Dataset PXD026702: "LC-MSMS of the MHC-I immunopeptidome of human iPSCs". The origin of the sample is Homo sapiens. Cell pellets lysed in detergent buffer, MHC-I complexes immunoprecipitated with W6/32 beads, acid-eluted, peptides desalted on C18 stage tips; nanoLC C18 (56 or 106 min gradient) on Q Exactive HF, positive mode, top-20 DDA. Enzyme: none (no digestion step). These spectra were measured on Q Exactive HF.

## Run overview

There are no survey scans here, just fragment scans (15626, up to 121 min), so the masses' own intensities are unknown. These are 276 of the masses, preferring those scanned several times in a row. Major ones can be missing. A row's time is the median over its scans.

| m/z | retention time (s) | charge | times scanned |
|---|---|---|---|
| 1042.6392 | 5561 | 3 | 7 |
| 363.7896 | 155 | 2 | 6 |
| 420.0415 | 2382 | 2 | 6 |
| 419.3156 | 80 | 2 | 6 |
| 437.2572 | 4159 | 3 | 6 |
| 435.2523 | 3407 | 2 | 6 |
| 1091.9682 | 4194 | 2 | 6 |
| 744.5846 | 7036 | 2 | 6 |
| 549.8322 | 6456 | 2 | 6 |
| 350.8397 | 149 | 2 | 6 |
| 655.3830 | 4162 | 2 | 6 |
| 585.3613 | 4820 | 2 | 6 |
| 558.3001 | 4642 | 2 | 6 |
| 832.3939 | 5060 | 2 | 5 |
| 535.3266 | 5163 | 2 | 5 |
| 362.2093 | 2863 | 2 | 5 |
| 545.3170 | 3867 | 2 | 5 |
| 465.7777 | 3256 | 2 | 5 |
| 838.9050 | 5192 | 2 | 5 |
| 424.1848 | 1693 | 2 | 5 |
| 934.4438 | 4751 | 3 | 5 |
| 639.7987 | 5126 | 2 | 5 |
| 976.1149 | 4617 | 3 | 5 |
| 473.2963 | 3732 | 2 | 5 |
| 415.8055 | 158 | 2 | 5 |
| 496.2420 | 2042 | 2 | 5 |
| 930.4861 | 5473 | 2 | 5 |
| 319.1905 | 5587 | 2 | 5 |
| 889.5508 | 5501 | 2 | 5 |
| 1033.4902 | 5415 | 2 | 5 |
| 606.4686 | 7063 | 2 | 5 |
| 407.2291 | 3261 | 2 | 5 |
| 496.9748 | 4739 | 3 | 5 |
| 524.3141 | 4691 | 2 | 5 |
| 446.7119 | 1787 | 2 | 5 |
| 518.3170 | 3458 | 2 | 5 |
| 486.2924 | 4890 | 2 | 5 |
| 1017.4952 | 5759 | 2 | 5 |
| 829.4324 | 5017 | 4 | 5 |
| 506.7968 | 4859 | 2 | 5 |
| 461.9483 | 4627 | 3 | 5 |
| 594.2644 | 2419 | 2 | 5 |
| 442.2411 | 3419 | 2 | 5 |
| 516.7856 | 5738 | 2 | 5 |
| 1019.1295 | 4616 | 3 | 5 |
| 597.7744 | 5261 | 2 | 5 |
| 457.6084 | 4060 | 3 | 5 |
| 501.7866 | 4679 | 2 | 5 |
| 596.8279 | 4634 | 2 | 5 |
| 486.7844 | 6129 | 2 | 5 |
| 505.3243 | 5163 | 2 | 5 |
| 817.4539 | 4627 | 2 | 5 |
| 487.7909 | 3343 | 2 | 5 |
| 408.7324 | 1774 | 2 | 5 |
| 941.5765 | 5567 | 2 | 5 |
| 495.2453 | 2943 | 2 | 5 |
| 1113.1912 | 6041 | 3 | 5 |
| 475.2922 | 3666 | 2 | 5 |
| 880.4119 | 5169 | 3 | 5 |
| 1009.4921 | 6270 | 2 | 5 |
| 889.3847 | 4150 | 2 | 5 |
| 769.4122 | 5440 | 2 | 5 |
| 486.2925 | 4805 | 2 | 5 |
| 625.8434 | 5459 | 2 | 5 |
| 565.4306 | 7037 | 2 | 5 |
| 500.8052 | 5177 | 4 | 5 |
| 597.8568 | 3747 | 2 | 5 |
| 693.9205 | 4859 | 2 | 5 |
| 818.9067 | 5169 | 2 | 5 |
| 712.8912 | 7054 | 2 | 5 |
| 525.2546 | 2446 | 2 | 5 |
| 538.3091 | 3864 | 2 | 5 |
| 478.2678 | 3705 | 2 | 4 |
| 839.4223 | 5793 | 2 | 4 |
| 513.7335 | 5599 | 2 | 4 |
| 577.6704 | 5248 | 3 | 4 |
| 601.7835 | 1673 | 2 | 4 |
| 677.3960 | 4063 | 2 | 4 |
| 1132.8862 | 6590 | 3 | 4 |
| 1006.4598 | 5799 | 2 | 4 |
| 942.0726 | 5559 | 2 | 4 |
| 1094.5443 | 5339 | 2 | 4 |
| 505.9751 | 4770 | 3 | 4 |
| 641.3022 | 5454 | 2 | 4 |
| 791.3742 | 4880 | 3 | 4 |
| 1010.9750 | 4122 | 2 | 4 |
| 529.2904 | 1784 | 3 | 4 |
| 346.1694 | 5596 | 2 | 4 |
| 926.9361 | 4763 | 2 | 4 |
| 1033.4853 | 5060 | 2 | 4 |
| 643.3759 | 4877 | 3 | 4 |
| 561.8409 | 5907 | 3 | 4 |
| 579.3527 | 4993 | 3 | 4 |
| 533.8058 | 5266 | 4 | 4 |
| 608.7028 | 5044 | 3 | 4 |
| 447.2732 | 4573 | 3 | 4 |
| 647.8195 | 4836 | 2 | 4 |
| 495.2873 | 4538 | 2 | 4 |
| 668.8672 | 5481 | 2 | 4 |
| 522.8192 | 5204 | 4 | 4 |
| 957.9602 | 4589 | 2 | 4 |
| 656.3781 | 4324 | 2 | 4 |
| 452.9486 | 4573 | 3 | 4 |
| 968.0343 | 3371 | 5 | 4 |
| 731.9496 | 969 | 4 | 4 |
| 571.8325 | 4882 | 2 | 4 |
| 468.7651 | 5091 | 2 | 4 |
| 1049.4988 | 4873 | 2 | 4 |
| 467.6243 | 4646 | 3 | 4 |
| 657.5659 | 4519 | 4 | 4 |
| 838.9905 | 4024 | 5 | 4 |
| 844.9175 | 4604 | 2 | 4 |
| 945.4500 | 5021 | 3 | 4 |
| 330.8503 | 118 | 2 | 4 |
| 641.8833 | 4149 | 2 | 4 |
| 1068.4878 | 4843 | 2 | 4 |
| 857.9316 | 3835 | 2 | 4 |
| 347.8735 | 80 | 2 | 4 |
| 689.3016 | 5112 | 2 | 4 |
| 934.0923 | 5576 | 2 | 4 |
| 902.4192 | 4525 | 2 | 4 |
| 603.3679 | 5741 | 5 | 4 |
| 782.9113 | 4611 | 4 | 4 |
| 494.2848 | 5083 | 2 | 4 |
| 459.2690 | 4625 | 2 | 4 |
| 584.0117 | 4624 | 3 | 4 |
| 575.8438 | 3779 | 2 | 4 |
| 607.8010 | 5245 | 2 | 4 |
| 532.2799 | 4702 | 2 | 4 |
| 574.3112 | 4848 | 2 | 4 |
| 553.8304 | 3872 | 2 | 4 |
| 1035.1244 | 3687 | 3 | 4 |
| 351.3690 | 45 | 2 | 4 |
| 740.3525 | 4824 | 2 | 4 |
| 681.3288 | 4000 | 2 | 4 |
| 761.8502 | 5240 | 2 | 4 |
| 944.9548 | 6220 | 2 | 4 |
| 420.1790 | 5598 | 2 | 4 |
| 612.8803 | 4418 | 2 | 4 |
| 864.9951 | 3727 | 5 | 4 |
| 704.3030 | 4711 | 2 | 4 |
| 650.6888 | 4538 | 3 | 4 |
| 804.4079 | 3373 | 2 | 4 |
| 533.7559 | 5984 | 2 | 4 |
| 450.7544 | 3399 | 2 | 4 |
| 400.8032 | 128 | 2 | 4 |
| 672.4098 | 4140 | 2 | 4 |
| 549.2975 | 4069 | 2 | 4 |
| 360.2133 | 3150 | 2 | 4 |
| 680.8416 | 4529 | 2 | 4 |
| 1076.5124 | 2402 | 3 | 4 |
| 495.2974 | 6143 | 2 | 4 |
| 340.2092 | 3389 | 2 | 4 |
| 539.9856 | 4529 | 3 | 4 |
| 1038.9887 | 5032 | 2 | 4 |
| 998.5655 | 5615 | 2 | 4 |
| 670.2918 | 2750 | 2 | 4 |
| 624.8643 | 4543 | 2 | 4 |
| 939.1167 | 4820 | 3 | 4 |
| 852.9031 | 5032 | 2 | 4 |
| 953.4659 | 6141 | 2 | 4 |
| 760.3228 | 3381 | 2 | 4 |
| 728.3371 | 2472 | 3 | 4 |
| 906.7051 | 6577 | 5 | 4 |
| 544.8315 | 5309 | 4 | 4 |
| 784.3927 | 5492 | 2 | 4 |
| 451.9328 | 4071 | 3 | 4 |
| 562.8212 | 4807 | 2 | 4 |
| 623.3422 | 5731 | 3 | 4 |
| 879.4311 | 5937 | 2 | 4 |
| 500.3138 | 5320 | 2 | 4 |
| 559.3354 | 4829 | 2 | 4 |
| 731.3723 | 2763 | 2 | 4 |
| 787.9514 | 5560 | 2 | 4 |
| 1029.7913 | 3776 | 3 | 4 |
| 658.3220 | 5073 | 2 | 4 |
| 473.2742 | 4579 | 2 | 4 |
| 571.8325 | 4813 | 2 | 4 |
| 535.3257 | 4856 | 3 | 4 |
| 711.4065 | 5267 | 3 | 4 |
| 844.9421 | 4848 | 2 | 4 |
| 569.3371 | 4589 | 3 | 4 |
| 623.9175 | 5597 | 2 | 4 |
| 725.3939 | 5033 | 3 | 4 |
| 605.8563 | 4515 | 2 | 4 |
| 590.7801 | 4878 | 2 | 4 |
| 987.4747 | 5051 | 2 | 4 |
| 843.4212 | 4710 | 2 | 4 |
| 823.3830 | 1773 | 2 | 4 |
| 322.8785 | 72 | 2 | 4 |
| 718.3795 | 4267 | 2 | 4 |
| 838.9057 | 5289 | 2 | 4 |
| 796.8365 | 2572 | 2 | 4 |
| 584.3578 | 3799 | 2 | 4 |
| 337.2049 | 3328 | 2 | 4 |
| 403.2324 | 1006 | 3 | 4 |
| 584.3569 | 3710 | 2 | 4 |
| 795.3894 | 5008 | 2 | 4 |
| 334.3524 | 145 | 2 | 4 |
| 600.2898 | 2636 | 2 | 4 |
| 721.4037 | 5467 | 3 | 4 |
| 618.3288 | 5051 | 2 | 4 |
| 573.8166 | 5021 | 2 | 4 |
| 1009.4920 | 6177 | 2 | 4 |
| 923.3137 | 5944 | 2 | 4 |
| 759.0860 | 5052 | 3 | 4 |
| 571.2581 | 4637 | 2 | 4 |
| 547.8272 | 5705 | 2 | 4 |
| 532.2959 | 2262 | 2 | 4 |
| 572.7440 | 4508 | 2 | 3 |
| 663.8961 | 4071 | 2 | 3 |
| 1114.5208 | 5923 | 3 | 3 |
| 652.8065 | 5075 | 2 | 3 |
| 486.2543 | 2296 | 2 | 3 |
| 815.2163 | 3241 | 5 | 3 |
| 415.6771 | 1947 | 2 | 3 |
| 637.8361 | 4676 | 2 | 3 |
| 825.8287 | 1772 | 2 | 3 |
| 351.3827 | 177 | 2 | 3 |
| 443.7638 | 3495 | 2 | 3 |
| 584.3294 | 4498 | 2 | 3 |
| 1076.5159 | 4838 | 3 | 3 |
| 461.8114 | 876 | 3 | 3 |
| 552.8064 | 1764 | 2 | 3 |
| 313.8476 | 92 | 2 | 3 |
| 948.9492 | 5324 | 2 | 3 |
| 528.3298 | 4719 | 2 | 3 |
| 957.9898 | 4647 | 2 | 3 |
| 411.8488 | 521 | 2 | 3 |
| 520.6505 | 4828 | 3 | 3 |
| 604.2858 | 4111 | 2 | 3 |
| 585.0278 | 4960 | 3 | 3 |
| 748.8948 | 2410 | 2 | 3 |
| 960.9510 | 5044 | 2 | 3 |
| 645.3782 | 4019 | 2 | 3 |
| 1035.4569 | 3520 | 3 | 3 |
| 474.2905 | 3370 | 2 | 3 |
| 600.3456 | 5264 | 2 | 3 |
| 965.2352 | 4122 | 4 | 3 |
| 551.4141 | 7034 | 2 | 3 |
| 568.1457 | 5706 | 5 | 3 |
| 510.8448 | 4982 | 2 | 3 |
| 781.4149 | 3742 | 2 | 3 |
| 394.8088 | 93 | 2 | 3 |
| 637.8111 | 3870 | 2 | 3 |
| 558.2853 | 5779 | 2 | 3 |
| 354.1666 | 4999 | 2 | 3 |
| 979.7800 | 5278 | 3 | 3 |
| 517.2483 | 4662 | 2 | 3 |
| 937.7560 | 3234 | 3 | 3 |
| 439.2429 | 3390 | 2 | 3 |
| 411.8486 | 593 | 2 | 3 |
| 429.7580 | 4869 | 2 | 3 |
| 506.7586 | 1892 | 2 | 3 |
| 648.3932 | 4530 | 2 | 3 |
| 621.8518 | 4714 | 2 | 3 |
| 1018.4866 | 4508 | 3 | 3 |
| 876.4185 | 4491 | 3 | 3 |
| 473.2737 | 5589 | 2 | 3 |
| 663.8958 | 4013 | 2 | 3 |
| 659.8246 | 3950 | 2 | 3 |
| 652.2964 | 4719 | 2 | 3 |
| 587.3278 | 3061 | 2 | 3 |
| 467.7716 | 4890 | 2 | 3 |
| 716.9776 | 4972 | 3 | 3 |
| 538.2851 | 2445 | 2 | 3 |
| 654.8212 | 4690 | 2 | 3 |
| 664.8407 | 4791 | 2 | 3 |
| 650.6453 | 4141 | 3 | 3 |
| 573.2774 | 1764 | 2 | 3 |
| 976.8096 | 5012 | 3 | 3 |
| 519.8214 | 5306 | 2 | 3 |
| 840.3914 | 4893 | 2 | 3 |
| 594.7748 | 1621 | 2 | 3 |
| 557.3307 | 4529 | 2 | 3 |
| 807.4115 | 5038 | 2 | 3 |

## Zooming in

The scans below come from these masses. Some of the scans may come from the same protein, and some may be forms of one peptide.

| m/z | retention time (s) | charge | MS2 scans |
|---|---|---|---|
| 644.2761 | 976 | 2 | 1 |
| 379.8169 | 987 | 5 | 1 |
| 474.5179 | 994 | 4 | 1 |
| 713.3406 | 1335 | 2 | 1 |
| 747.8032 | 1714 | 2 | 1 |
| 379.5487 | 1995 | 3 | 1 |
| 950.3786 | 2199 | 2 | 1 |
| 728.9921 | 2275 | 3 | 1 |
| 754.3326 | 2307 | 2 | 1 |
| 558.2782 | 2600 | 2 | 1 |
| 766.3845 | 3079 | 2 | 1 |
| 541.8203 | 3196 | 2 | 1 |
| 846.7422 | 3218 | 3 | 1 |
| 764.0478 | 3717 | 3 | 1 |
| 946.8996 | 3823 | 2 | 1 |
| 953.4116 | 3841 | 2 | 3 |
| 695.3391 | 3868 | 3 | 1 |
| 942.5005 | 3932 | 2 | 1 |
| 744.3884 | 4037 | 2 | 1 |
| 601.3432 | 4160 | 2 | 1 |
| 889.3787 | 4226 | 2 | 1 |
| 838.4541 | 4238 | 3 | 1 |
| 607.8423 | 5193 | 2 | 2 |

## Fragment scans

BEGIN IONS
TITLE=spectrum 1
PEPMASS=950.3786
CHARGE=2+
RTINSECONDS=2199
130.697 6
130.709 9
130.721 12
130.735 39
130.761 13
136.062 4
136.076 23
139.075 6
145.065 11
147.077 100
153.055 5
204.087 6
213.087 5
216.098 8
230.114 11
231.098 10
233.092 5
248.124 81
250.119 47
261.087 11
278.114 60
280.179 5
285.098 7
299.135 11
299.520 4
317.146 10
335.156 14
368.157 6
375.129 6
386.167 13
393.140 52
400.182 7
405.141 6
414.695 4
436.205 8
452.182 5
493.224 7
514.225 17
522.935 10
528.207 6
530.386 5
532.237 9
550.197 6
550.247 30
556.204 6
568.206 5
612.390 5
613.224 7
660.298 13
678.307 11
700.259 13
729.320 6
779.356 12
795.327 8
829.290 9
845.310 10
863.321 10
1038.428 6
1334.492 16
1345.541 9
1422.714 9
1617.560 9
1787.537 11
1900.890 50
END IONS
Sequences that fit: {"NYDYGSYSGNTQGGTSTQ": "90%"}
Source protein: Heterogeneous nuclear ribonucleoprotein U-like protein 1 (HNRNPUL1, Q9BUJ2)
Ions assigned: y1 (147.077); y2 (248.124); y3 (335.156); y4 (436.205); y5 (493.224); y6 (550.247); y7 (678.307); y8 (779.356); b2 (278.114); b3 (393.140); b4 (556.204); b5 (613.224); b6 (700.259); b7 (863.321); y2-H2O (230.114); y2-NH3 (231.098); y3-H2O (317.146); y6-H2O (532.237); y7-H2O (660.298); b2-NH3 (261.087); b3-H2O (375.129); b7-H2O (845.310); a2 (250.119); a4 (528.207); internal NT (216.098); immonium Y (136.076)

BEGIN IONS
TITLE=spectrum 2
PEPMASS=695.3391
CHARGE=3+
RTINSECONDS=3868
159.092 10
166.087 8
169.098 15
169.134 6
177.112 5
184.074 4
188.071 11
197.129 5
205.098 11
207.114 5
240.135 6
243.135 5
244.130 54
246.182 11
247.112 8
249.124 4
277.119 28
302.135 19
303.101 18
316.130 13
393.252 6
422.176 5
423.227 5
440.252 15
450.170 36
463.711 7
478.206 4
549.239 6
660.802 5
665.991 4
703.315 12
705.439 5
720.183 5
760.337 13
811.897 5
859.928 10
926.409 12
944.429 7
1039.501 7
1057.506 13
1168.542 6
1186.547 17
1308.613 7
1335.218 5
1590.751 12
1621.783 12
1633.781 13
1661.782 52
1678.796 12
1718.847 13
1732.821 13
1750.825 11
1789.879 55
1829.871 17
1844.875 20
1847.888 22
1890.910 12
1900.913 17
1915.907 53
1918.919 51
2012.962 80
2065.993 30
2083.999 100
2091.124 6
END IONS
Sequences that fit: {"APAGGKASWGADRSYWKEF": "90%"}
Source protein: Semaphorin-4B (SEMA4B, Q9NPR2)
Ions assigned: y1 (166.087); y3 (423.227); y16 (1844.875); y17 (1915.907); y18 (2012.962); b2 (169.098); b3 (240.135); b16 (1661.782); b17 (1789.879); b18 (1918.919); y2-H2O (277.119); b18-H2O (1900.913); a16 (1633.781); precursor (2083.999); immonium W (159.092)

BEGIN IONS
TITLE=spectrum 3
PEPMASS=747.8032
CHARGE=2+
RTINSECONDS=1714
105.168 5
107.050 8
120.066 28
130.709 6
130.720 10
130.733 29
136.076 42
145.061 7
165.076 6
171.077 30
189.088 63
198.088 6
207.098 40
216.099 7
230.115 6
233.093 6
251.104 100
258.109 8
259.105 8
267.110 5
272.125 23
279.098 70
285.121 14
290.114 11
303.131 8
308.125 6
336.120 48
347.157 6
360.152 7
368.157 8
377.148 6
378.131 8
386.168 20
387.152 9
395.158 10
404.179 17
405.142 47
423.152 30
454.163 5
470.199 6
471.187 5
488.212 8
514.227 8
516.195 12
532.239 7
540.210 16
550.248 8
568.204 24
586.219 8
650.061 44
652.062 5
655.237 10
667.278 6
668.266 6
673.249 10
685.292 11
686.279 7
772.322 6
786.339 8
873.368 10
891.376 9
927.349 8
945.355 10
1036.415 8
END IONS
Sequences that fit: {"DYGSYSGNTQGGTST": "99%"}
Source protein: Heterogeneous nuclear ribonucleoprotein U-like protein 1 (HNRNPUL1, Q9BUJ2)
Ions assigned: y1 (120.066); y2 (207.098); y6 (550.248); b2 (279.098); b3 (336.120); b4 (423.152); b5 (586.219); b6 (673.249); b9 (945.355); y2-H2O (189.088); y4-H2O (347.157); y5-H2O (404.179); y6-H2O (532.239); y10-H2O (891.376); b4-H2O (405.142); b5-H2O (568.204); b6-H2O (655.237); b9-H2O (927.349); a2 (251.104); a3 (308.125); a4 (395.158); internal GS (145.061); internal NT-H2O (198.088); internal NT (216.099); internal TQ (230.115); internal SGN (259.105); internal GGTS (303.131); internal SGNT (360.152); internal YGSY (471.187); immonium Y (136.076)

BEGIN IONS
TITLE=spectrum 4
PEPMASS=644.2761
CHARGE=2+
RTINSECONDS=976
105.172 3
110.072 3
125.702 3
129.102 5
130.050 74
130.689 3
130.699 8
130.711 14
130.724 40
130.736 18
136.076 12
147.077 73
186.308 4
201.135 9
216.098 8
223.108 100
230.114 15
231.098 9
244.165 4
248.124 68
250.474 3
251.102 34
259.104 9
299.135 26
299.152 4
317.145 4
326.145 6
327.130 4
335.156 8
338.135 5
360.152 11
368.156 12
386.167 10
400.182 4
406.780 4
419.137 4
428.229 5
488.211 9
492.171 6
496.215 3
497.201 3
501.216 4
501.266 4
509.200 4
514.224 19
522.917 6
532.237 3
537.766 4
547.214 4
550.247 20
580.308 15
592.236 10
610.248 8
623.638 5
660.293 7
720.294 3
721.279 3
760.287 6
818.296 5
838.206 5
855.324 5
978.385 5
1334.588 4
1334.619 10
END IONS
Relative to scan 1, this peptide measures about 612.20 Da lighter. Shared peaks include that scan's y1, y2, y3 and y6.
Sequences that fit: {"SYSGNTQGGTSTQ": "99%"}
Source protein: Heterogeneous nuclear ribonucleoprotein U-like protein 1 (HNRNPUL1, Q9BUJ2)
Ions assigned: y1 (147.077); y2 (248.124); y3 (335.156); y6 (550.247); b2 (251.102); b3 (338.135); b5 (509.200); b6 (610.248); y1-NH3 (130.050); y2-H2O (230.114); y2-NH3 (231.098); y3-H2O (317.145); y6-H2O (532.237); y7-H2O (660.293); b5-NH3 (492.171); b6-H2O (592.236); b7-H2O (720.294); b7-NH3 (721.279); a2 (223.108); internal NT (216.098); internal SGN (259.104); internal SGNT (360.152); immonium Y (136.076)

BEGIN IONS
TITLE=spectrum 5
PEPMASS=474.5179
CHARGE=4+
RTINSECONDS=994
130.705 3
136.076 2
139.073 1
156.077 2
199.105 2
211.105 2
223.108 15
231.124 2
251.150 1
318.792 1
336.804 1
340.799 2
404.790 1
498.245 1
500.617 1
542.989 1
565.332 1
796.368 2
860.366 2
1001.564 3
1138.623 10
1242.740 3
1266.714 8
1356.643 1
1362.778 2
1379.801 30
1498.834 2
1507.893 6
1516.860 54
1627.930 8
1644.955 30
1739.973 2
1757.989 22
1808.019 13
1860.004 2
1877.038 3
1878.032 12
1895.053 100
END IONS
Sequences that fit: {"SYKHLKHERLRKYH": "99%"}
Source protein: ATP synthase F(0) complex subunit f, mitochondrial (ATP5MF, P56134)
Ions assigned: y1 (156.077); y7 (1001.564); y8 (1138.623); y9 (1266.714); y10 (1379.801); y11 (1516.860); y12 (1644.955); y13 (1808.019); b13 (1739.973); y10-NH3 (1362.778); y12-NH3 (1627.930); b4-H2O (498.245); a2 (223.108); precursor (1895.053); internal HL (251.150); immonium Y (136.076)

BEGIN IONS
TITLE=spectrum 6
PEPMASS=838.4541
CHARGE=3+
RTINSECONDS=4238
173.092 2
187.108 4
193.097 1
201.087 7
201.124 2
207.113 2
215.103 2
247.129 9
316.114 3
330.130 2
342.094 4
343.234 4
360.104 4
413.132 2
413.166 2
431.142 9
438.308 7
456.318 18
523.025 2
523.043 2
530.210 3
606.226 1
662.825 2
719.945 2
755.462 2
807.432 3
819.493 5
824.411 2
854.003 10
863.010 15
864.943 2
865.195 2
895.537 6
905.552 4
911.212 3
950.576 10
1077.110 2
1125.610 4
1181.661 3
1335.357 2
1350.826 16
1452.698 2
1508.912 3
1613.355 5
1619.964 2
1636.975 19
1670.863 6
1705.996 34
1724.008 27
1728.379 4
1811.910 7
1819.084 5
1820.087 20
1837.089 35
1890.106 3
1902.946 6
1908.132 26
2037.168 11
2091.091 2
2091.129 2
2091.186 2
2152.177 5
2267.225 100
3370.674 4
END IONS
Sequences that fit: {"LTKLPTISQRIVSAQSLAEDDVE": "99%"}
Source protein: Mitochondrial import receptor subunit TOM20 homolog (TOMM20, Q15388)
Ions assigned: y2 (247.129); y5 (606.226); b3 (343.234); b4 (456.318); b14 (1508.912); b15 (1636.975); b16 (1724.008); b17 (1837.089); b18 (1908.132); b19 (2037.168); b21 (2267.225); b4-H2O (438.308); b16-H2O (1705.996); b17-H2O (1819.084); b18-H2O (1890.106); b21-NH3 2+ (1125.610); internal AE-CO (173.092); internal VS (187.108); internal AE (201.087); internal IS (201.124); internal DV (215.103); internal AED (316.114); internal DDV (330.130); internal EDD-H2O (342.094); internal EDD (360.104); internal AEDD (431.142)

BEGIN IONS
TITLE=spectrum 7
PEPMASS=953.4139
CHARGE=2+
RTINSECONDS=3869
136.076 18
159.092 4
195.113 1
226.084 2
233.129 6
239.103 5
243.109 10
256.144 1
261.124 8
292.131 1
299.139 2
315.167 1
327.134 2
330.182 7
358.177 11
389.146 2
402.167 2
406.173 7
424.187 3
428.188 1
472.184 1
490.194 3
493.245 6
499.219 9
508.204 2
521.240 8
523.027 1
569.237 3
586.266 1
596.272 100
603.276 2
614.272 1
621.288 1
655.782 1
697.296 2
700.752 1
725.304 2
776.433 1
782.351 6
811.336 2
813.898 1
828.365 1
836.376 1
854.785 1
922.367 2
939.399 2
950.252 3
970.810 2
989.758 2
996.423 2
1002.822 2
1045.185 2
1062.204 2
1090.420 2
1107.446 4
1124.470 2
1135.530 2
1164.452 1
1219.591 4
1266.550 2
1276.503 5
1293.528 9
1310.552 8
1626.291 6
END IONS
Sequences that fit: {"NQYYQNQGQWPPYYG": "99%"}
Source protein: Heterogeneous nuclear ribonucleoprotein U-like protein 1 (HNRNPUL1, Q9BUJ2)
Ions assigned: y2 (239.103); y3 (402.167); y4 (499.219); y5 (596.272); y6 (782.351); b2 (243.109); b3 (406.173); b4 (569.237); b5 (697.296); b6 (811.336); b7 (939.399); b8 (996.423); b9 (1124.470); b10 (1310.552); b2-NH3 (226.084); b3-NH3 (389.146); b7-NH3 (922.367); b9-NH3 (1107.446); b10-NH3 (1293.528); internal PP (195.113); internal PY-CO (233.129); internal PY (261.124); internal QY (292.131); internal YY-CO (299.139); internal YY (327.134); internal PPY (358.177); internal PYY (424.187); internal QNQG (428.188); internal PPYY (521.240); immonium Y (136.076); immonium W (159.092)

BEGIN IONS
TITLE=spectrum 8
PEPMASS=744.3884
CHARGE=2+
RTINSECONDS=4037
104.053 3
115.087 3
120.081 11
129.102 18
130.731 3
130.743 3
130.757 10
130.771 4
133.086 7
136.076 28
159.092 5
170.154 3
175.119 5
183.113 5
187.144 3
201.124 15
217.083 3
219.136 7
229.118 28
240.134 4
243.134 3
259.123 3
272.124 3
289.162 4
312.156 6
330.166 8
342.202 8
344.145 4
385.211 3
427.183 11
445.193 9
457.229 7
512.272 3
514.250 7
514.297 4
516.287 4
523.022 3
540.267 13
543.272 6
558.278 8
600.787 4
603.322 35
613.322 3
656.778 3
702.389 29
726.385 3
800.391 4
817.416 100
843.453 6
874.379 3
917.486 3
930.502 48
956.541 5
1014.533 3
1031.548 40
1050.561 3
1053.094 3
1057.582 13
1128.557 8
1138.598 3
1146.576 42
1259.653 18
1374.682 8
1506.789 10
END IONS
Sequences that fit: {"IDLDTIDVSNLNR": "99%"}
Source protein: SUMO-activating enzyme subunit 2 (UBA2, Q9UBT2)
Ions assigned: y1 (175.119); y2 (289.162); y4 (516.287); y5 (603.322); y6 (702.389); y7 (817.416); y8 (930.502); y9 (1031.548); y10 (1146.576); y11 (1259.653); y12 (1374.682); b2 (229.118); b3 (342.202); b4 (457.229); b5 (558.278); y7-NH3 (800.391); y10-H2O (1128.557); b5-H2O (540.267); a2 (201.124); internal DT (217.083); internal LDT-H2O (312.156); internal LDT (330.166); internal DLD (344.145); internal DLDT (445.193)

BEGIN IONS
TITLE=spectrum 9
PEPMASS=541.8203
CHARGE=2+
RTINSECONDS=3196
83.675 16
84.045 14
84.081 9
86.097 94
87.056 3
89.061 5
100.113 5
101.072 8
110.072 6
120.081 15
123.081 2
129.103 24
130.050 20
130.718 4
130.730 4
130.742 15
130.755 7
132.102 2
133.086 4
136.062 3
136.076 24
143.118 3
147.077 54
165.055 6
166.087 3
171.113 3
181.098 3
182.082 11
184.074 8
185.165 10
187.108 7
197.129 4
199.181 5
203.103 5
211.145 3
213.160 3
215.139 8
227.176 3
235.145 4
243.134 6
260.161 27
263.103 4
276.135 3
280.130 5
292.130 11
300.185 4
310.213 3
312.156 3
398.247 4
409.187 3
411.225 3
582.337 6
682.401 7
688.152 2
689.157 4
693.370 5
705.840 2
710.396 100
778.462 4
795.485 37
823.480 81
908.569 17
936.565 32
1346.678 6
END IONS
Sequences that fit: {"AVRSPAQILQ": "99%"}
Source protein: Kappa-casein (CSN3, P02668, Bos taurus), a common contaminant
Ions assigned: y1 (147.077); y2 (260.161); b2 (171.113); b6 (582.337); b7 (710.396); b8 (823.480); b9 (936.565); y1-NH3 (130.050); y2-NH3 (243.134); b7-NH3 (693.370); a2 (143.118); a7 (682.401); a8 (795.485); a9 (908.569); internal IL-CO (199.181); internal IL (227.176); immonium Q-NH3 (84.045); immonium L/I (86.097); immonium Q (101.072)

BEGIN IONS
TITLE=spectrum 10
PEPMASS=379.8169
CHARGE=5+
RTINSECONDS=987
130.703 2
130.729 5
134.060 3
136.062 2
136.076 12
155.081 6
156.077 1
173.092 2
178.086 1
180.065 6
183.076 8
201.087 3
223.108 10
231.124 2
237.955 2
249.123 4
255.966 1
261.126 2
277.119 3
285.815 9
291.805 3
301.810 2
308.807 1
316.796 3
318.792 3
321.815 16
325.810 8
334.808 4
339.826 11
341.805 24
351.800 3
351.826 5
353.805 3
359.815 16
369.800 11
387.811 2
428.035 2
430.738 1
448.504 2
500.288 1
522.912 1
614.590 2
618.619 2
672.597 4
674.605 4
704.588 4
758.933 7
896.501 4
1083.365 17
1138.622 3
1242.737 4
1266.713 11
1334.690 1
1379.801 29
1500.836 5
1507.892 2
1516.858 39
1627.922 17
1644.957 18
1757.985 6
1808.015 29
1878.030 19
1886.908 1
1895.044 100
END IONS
The same neutral mass as scan 5, at another charge and at about the same time. Shared peaks include that scan's y1, y8, y9, y10, y11, y12 and y13.
Sequences that fit: {"SYKHLKHERLRKYH": "99%"}
Source protein: ATP synthase F(0) complex subunit f, mitochondrial (ATP5MF, P56134)
Ions assigned: y1 (156.077); y8 (1138.622); y9 (1266.713); y10 (1379.801); y11 (1516.858); y11 2+ (758.933); y12 (1644.957); y13 (1808.015); y12-NH3 (1627.922); a2 (223.108); precursor (1895.044); immonium Y (136.076)

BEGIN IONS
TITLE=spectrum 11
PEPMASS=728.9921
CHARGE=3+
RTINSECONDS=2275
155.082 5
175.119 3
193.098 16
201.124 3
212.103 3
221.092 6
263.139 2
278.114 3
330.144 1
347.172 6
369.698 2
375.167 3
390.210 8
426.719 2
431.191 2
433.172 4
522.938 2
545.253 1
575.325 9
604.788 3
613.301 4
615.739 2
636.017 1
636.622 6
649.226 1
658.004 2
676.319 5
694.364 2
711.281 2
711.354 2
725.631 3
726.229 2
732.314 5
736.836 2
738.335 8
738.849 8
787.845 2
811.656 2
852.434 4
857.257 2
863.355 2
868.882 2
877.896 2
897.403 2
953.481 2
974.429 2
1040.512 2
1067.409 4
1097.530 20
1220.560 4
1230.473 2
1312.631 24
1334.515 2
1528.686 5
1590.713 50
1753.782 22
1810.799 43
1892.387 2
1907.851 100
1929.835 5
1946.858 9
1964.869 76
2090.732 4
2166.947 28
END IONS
Sequences that fit: {"GYGPGYDYSQGSTNYGKSQR": "99%"}
Source protein: Heterogeneous nuclear ribonucleoprotein A/B (HNRNPAB, Q99729)
Ions assigned: y1 (175.119); y3 (390.210); y5 (575.325); y6 2+ (369.698); y7 (852.434); y7 2+ (426.719); y8 (953.481); y9 (1040.512); y10 (1097.530); y11 2+ (613.301); y12 (1312.631); y14 (1590.713); y15 (1753.782); y16 (1810.799); y17 (1907.851); y17 3+ (636.622); y18 (1964.869); b2 (221.092); b3 (278.114); b4 (375.167); y11-NH3 2+ (604.788); y15-NH3 2+ (868.882); y18-H2O (1946.858); y18-NH3 2+ (974.429); a2 (193.098); a4 (347.172); internal GP (155.082); internal GPG (212.103); internal PGYD (433.172)

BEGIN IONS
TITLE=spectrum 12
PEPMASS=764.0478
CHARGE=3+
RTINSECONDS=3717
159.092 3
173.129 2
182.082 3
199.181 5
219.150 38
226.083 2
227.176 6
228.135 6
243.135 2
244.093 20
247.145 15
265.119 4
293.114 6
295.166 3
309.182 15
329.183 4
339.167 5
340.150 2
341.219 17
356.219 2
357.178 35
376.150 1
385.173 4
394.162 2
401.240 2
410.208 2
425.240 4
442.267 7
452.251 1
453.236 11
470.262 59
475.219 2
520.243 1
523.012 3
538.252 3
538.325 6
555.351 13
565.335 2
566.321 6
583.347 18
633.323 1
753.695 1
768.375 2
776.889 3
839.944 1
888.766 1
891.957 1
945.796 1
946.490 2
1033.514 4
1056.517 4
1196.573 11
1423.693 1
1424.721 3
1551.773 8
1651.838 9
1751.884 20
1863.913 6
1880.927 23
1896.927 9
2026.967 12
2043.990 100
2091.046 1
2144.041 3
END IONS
Sequences that fit: {"FVYETVQNIYSAKKENIDE": "90%"}
Source protein: F-box only protein 21 (FBXO21, O94952)
Ions assigned: y8 (946.490); y9 (1033.514); y10 (1196.573); y12 (1423.693); y13 (1551.773); y15 (1751.884); y16 (1880.927); y17 (2043.990); b2 (247.145); b3 (410.208); y16-NH3 (1863.913); y17-NH3 (2026.967); b15-H2O 2+ (891.957); b16-H2O (1896.927); a2 (219.150); internal EN-H2O (226.083); internal VQ (228.135); internal EN (244.093); internal YE-CO (265.119); internal YE (293.114); internal TVQ (329.183); internal ENI-H2O (339.167); internal ENI (357.178); internal YET-H2O (376.150); internal YET (394.162)

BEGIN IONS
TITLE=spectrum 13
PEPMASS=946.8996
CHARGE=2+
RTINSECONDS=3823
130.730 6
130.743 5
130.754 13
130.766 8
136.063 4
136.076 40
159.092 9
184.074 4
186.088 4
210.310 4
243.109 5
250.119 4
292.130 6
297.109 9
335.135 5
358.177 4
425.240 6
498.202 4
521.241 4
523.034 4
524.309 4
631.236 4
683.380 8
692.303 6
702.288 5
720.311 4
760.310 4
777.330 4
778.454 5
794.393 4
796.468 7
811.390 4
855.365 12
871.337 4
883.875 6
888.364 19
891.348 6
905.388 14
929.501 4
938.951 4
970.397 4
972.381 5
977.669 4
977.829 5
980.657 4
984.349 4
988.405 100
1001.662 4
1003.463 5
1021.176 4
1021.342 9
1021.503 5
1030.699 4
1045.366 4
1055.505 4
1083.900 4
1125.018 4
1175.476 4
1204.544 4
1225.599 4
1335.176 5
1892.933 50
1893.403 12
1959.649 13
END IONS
Sequences that fit: {"YQNQGQWPPYYGNYD": "90%"}
Source protein: Heterogeneous nuclear ribonucleoprotein U-like protein 1 (HNRNPUL1, Q9BUJ2)
Ions assigned: y2 (297.109); y5 (631.236); y7 (891.348); y8 (988.405); b2 (292.130); b7 (905.388); y8-H2O (970.397); b6-NH3 (702.288); b7-NH3 (888.364); internal YGN (335.135); internal PPY (358.177); internal YYGN (498.202); internal PPYY (521.241); internal PPYYGN (692.303); immonium Y (136.076); immonium W (159.092)

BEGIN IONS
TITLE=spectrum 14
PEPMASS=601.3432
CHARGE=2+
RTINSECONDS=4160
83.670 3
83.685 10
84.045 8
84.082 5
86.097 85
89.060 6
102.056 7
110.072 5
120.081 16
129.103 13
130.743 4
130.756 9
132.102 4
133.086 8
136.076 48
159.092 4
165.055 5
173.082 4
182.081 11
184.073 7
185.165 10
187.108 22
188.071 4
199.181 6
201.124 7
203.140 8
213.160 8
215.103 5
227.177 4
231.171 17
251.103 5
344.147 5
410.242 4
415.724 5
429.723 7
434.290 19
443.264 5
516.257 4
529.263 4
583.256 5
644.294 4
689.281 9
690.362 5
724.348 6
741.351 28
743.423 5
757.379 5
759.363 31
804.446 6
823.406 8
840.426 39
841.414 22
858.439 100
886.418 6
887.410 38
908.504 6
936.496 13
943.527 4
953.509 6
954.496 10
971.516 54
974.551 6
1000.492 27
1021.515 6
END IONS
Sequences that fit: {"SGGKIDNSVLVL": "90%"}
Source protein: Apoptosis-inducing factor 1, mitochondrial (AIFM1, O95831)
Ions assigned: y1 (132.102); y2 (231.171); b5 (443.264); b8 (759.363); b9 (858.439); b9 2+ (429.723); b10 (971.516); y2-H2O (213.160); b3-H2O (184.073); b8-H2O (741.351); b9-H2O (840.426); b9-NH3 (841.414); b10-H2O (953.509); b10-NH3 (954.496); a10 (943.527); internal SV (187.108); immonium K-NH3 (84.082); immonium L/I (86.097)

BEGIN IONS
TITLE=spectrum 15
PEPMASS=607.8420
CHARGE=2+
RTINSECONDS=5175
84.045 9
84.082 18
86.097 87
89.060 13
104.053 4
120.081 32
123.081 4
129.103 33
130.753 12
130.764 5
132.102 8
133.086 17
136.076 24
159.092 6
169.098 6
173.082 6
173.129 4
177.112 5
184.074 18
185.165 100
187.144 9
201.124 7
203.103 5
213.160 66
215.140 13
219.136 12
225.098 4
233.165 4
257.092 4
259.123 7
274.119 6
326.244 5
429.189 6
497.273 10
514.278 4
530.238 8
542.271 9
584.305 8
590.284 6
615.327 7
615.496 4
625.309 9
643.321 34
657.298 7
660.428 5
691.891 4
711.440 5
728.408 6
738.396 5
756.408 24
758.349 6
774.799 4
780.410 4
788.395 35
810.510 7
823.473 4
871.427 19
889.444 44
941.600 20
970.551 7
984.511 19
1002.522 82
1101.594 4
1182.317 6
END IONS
Sequences that fit: {"LVLTGFSHIDL": "99%"}
Source protein: SUMO-activating enzyme subunit 2 (UBA2, Q9UBT2)
Ions assigned: y1 (132.102); y4 (497.273); y5 (584.305); y7 (788.395); y8 (889.444); y9 (1002.522); y10 (1101.594); b2 (213.160); b3 (326.244); y8-H2O (871.427); y9-H2O (984.511); a2 (185.165); internal LT-CO (187.144); internal LT (215.140); internal SH (225.098); internal GFSH (429.189); immonium L/I (86.097); immonium F (120.081)

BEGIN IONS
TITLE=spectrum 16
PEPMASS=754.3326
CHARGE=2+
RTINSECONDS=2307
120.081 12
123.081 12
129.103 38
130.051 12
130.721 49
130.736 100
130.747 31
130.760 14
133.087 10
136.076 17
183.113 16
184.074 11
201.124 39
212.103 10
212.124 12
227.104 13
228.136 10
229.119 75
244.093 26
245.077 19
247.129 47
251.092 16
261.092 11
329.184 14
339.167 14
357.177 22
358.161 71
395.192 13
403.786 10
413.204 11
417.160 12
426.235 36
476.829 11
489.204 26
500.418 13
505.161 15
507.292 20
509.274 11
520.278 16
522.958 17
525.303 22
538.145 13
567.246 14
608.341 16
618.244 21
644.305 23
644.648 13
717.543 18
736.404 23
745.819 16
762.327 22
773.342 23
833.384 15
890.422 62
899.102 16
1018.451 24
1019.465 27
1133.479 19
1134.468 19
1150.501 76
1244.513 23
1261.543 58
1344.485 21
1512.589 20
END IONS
Sequences that fit: {"LDEMEKSGQDQLD": "99%"}
Source protein: Centrosomal protein of 131 kDa (CEP131, Q9UPN4)
Ions assigned: y2 (247.129); y7 (762.327); y8 (890.422); y9 (1019.465); y10 (1150.501); b2 (229.119); b3 (358.161); b4 (489.204); b5 (618.244); b9 (1018.451); b10 (1133.479); b10 2+ (567.246); b11 (1261.543); y3-H2O (357.177); b11-NH3 (1244.513); a2 (201.124); precursor-NH3 2+ (745.819); internal QD (244.093); internal DE (245.077); internal EM (261.092); internal DEME (505.161)

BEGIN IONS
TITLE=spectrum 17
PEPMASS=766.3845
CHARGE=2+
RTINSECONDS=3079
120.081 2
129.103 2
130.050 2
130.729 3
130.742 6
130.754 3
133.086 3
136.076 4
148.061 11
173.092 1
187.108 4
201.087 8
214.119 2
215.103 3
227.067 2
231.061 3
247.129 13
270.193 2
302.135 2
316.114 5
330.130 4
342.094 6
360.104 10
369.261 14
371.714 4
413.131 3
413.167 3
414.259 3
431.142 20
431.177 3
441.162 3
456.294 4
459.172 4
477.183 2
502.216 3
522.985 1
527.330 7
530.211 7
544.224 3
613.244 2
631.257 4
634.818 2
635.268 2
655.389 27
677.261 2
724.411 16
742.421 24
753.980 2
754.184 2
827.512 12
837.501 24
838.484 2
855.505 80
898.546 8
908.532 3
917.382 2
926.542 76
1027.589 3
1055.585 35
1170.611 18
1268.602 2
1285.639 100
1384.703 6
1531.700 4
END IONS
Against scan 6, the neutral mass is about 981.59 Da lighter. Shared peaks include that scan's y2. Shifted by that mass: scan 6's b14 to 527.330 (b5 here), b15 to 655.389 (b6 here), b16 to 742.421 (b7 here), b17 to 855.505 (b8 here), b18 to 926.542 (b9 here).
Sequences that fit: {"RIVSAQSLAEDDVE": "99%"}
Source protein: Mitochondrial import receptor subunit TOM20 homolog (TOMM20, Q15388)
Ions assigned: y1 (148.061); y2 (247.129); y4 (477.183); y6 (677.261); b2 (270.193); b3 (369.261); b4 (456.294); b5 (527.330); b6 (655.389); b7 (742.421); b7 2+ (371.714); b8 (855.505); b9 (926.542); b10 (1055.585); b11 (1170.611); b12 (1285.639); b13 (1384.703); y1-H2O (130.050); y4-H2O (459.172); b7-H2O (724.411); b8-H2O (837.501); b8-NH3 (838.484); b9-H2O (908.532); b12-NH3 (1268.602); a8 (827.512); a9 (898.546); a10 (1027.589); internal AE-CO (173.092); internal VS (187.108); internal AE (201.087); internal DV (215.103); internal DD (231.061); internal AED (316.114); internal DDV (330.130); internal EDD-H2O (342.094); internal EDD (360.104); internal AEDD (431.142)

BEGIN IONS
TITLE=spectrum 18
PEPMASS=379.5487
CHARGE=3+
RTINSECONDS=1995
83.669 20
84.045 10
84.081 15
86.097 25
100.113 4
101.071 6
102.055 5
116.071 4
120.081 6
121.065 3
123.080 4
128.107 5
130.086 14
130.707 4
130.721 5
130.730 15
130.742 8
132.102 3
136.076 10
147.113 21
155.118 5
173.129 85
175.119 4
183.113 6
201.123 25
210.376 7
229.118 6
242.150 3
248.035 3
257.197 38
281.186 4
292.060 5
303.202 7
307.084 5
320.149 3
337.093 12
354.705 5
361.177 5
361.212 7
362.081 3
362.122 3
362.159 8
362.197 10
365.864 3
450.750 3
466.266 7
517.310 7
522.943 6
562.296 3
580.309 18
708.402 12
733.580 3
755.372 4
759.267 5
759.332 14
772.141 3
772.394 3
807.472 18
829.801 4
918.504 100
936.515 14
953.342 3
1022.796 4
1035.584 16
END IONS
Sequences that fit: {"TVEVKNYGVK": "99%"}
Source protein: Interferon gamma receptor 1 (IFNGR1, P15260)
Ions assigned: y1 (147.113); y3 (303.202); y4 (466.266); y5 (580.309); y6 (708.402); y6 2+ (354.705); y7 (807.472); y8 (936.515); y9 (1035.584); b2 (201.123); y1-NH3 (130.086); y8-H2O (918.504); b2-H2O (183.113); a2 (173.129); internal VE (229.118); immonium E-H2O (84.045); immonium K-NH3 (84.081); immonium E (102.055); immonium Y (136.076)

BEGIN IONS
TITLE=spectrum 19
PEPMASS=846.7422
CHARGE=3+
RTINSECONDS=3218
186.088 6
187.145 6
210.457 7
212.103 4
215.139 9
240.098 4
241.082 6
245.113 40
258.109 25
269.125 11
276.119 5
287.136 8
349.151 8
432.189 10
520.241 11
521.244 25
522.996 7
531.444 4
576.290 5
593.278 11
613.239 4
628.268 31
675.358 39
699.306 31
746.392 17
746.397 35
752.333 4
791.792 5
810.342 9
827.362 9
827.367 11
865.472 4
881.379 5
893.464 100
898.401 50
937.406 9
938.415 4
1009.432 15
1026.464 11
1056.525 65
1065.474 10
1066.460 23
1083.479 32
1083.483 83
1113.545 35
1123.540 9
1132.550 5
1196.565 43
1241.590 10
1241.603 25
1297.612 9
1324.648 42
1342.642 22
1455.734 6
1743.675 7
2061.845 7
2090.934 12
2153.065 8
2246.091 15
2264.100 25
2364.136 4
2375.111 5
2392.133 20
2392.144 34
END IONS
Sequences that fit: {"YRQQVAFYGQTLGQAQAHSQEQ": "99%"}
Source protein: Far upstream element-binding protein 3 (FUBP3, Q96I24)
Ions assigned: y2 (276.119); y5 (628.268); y6 (699.306); y7 (827.362); y8 (898.401); y9 (1026.464); y10 (1083.483); y11 (1196.565); y12 (1297.612); b4 (576.290); b5 (675.358); b6 (746.397); b7 (893.464); b8 (1056.525); b9 (1113.545); b10 (1241.603); b11 (1342.642); b12 (1455.734); b21 (2392.144); y2-H2O (258.109); y7-NH3 (810.342); y8-NH3 (881.379); y9-NH3 (1009.432); y10-H2O (1065.474); y10-NH3 (1066.460); b11-H2O (1324.648); b20-NH3 (2246.091); b20-NH3 2+ (1123.540); a7 (865.472); a21 (2364.136); internal GQ (186.088); internal TL-CO (187.145); internal TL (215.139); internal GQT-H2O (269.125); internal GQT (287.136); internal YGQ (349.151)

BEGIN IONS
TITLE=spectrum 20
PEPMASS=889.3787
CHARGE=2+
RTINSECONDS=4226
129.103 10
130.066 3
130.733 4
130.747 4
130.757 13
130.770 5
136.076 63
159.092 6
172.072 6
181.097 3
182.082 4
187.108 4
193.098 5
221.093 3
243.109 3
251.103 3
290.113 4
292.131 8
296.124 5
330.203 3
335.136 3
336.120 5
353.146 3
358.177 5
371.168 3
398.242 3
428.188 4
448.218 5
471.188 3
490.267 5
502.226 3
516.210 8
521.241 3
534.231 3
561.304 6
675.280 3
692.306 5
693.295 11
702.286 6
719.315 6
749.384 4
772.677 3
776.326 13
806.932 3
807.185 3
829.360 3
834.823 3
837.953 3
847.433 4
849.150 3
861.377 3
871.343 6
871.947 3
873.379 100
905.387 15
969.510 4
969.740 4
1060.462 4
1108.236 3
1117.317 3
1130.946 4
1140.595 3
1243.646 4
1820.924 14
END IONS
Relative to scan 13, this peptide measures about 115.04 Da lighter. Shared peaks include that scan's b2 and b7. Shifted by that mass: scan 13's y8 to 873.379 (y7 here).
Sequences that fit: {"YQNQGQWPPYYGNY": "90%"}
Source protein: Heterogeneous nuclear ribonucleoprotein U-like protein 1 (HNRNPUL1, Q9BUJ2)
Ions assigned: y1 (182.082); y2 (296.124); y3 (353.146); y4 (516.210); y6 (776.326); y7 (873.379); b2 (292.131); b4 (534.231); b6 (719.315); b7 (905.387); y3-H2O (335.136); y3-NH3 (336.120); b6-NH3 (702.286); internal GN (172.072); internal YG-CO (193.098); internal YG (221.093); internal QN (243.109); internal PPY (358.177); internal QNQ (371.168); internal QNQG (428.188); internal PPYY (521.241); internal PPYYGN (692.306); immonium Y (136.076); immonium W (159.092)

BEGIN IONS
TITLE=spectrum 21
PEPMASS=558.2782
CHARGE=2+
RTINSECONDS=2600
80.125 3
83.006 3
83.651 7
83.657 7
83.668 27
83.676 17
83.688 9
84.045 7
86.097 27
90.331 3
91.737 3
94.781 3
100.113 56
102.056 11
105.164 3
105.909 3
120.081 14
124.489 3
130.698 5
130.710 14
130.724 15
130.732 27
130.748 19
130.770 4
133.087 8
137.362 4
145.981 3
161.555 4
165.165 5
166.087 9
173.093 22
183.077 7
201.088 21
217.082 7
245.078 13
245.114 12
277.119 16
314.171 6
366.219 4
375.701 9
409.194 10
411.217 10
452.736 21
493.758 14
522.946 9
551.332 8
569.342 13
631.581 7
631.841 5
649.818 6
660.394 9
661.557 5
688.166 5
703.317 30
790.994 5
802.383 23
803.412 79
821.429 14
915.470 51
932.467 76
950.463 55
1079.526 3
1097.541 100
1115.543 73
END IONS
Sequences that fit: {"EALVRHDEF": "99%"}
Source protein: Calumenin (CALU, O43852)
Ions assigned: y1 (166.087); y5 (703.317); y6 (802.383); y7 (915.470); y8 2+ (493.758); b2 (201.088); b3 (314.171); b5 (569.342); b7 (821.429); b7 2+ (411.217); b8 (950.463); y2-H2O (277.119); b2-H2O (183.077); b5-H2O (551.332); b7-H2O (803.412); b8-H2O (932.467); a1 (102.056); a2 (173.093); precursor (1115.543); internal DE-CO (217.082); internal DE (245.078); internal RHD (409.194); immonium E-H2O (84.045); immonium L/I (86.097); immonium F (120.081)

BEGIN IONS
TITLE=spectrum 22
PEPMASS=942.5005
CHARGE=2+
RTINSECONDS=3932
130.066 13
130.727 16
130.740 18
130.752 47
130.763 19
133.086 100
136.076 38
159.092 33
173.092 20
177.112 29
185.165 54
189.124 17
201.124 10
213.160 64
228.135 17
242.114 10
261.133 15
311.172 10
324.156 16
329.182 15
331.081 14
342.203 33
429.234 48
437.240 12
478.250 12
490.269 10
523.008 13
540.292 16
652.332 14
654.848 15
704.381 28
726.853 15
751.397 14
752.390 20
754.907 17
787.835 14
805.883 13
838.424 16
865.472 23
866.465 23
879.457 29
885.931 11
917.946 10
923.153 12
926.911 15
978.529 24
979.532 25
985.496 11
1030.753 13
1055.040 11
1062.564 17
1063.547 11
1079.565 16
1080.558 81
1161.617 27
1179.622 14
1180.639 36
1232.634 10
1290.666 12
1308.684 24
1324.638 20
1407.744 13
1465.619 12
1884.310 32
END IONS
Sequences that fit: {"VIESPPEINTVQVTSTAV": "99%"}
Source protein: Kappa-casein (CSN3, P02668, Bos taurus), a common contaminant
Ions assigned: y2 (189.124); y5 (478.250); b2 (213.160); b3 (342.203); b4 (429.234); b7 (752.390); b8 (865.472); b10 (1080.558); b11 (1179.622); b11-H2O (1161.617); b12-NH3 (1290.666); a2 (185.165); internal INT-H2O (311.172); internal PPE (324.156); internal INT (329.182); internal PPEI (437.240); internal PPEINT (652.332)

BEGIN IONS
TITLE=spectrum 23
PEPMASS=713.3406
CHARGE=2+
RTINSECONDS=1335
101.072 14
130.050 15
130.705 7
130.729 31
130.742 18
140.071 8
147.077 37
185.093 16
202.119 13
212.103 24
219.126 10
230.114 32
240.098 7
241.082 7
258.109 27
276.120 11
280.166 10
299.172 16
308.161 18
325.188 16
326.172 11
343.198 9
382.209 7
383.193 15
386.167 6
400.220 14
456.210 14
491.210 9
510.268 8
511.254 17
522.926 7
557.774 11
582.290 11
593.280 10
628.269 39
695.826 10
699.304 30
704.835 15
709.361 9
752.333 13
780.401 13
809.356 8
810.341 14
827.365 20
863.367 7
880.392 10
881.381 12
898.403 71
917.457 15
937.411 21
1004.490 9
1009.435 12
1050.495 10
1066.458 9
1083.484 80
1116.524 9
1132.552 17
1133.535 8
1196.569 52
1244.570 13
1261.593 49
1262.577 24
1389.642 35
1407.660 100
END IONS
Against scan 19, this peptide measures about 1112.54 Da lighter. Shared peaks include that scan's y2, y5, y6, y7, y8, y10 and y11. Moved by the same mass: that scan's b12 to 343.198 (b3 here).
Sequences that fit: {"QTLGQAQAHSQEQ": "99%"}
Source protein: Far upstream element-binding protein 3 (FUBP3, Q96I24)
Ions assigned: y1 (147.077); y2 (276.120); y4 (491.210); y5 (628.269); y6 (699.304); y7 (827.365); y8 (898.403); y10 (1083.484); y11 (1196.569); b2 (230.114); b3 (343.198); b4 (400.220); y1-NH3 (130.050); y2-H2O (258.109); y3-H2O (386.167); y7-H2O (809.356); y7-NH3 (810.341); y8-H2O (880.392); y8-NH3 (881.381); y9-NH3 (1009.435); y10-NH3 (1066.458); b2-H2O (212.103); b3-H2O (325.188); b3-NH3 (326.172); b4-H2O (382.209); b4-NH3 (383.193); b5-H2O (510.268); b5-NH3 (511.254); b6-NH3 (582.290); b7-H2O (709.361); b8-H2O (780.401); b9-H2O (917.457); b10-H2O (1004.490); b11-H2O (1132.552); b11-NH3 (1133.535); b12-H2O (1261.593); b12-NH3 (1262.577); a1 (101.072); a2 (202.119); internal LGQ (299.172)

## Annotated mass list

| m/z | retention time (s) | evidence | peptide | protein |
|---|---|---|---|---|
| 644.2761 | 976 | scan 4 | SYSGNTQGGTSTQ | HNRNPUL1 |
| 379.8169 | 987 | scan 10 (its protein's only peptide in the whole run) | SYKHLKHERLRKYH | ATP5MF (rests on one peptide) |
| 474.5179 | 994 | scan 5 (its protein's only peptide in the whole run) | SYKHLKHERLRKYH | ATP5MF (rests on one peptide) |
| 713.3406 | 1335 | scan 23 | QTLGQAQAHSQEQ | FUBP3 |
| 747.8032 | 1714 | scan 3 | DYGSYSGNTQGGTST | HNRNPUL1 |
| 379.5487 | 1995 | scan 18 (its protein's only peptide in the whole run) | TVEVKNYGVK | IFNGR1 (rests on one peptide) |
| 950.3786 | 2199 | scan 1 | NYDYGSYSGNTQGGTSTQ | HNRNPUL1 |
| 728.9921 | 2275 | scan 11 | GYGPGYDYSQGSTNYGKSQR | HNRNPAB |
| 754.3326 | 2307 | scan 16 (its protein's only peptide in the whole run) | LDEMEKSGQDQLD | CEP131 (rests on one peptide) |
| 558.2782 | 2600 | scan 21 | EALVRHDEF | CALU |
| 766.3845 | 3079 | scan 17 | RIVSAQSLAEDDVE | TOMM20 |
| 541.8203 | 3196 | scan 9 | AVRSPAQILQ | CSN3 of Bos taurus, a contaminant |
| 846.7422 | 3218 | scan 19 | YRQQVAFYGQTLGQAQAHSQEQ | FUBP3 |
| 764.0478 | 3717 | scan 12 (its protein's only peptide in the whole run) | FVYETVQNIYSAKKENIDE | FBXO21 (rests on one peptide) |
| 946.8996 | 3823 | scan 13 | YQNQGQWPPYYGNYD | HNRNPUL1 |
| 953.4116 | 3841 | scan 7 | NQYYQNQGQWPPYYG | HNRNPUL1 |
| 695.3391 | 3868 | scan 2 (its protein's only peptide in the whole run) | APAGGKASWGADRSYWKEF | SEMA4B (rests on one peptide) |
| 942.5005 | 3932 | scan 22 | VIESPPEINTVQVTSTAV | CSN3 of Bos taurus, a contaminant |
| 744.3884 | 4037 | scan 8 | IDLDTIDVSNLNR | UBA2 |
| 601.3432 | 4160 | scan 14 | SGGKIDNSVLVL | AIFM1 |
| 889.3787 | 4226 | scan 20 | YQNQGQWPPYYGNY | HNRNPUL1 |
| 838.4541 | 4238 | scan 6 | LTKLPTISQRIVSAQSLAEDDVE | TOMM20 |
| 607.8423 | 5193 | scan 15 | LVLTGFSHIDL | UBA2 |

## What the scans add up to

- Scans 1, 3, 4, 7, 13 and 20: 6 peptides of Heterogeneous nuclear ribonucleoprotein U-like protein 1 (HNRNPUL1, Q9BUJ2). These scans cover residues 824-856 of its 856 residues.
- Scans 6 and 17: 2 peptides of Mitochondrial import receptor subunit TOM20 homolog (TOMM20, Q15388). These scans cover residues 123-145 of its 145 residues.
- Scans 8 and 15: 2 peptides of SUMO-activating enzyme subunit 2 (UBA2, Q9UBT2). These scans cover residues 36-59 of its 640 residues.
- Scans 9 and 22: 2 peptides of Kappa-casein (CSN3, P02668, Bos taurus), a common contaminant. These scans cover residues 87-96 and 173-190 of its 190 residues.
- Scans 19 and 23: 2 peptides of Far upstream element-binding protein 3 (FUBP3, Q96I24). These scans cover residues 551-572 of its 572 residues.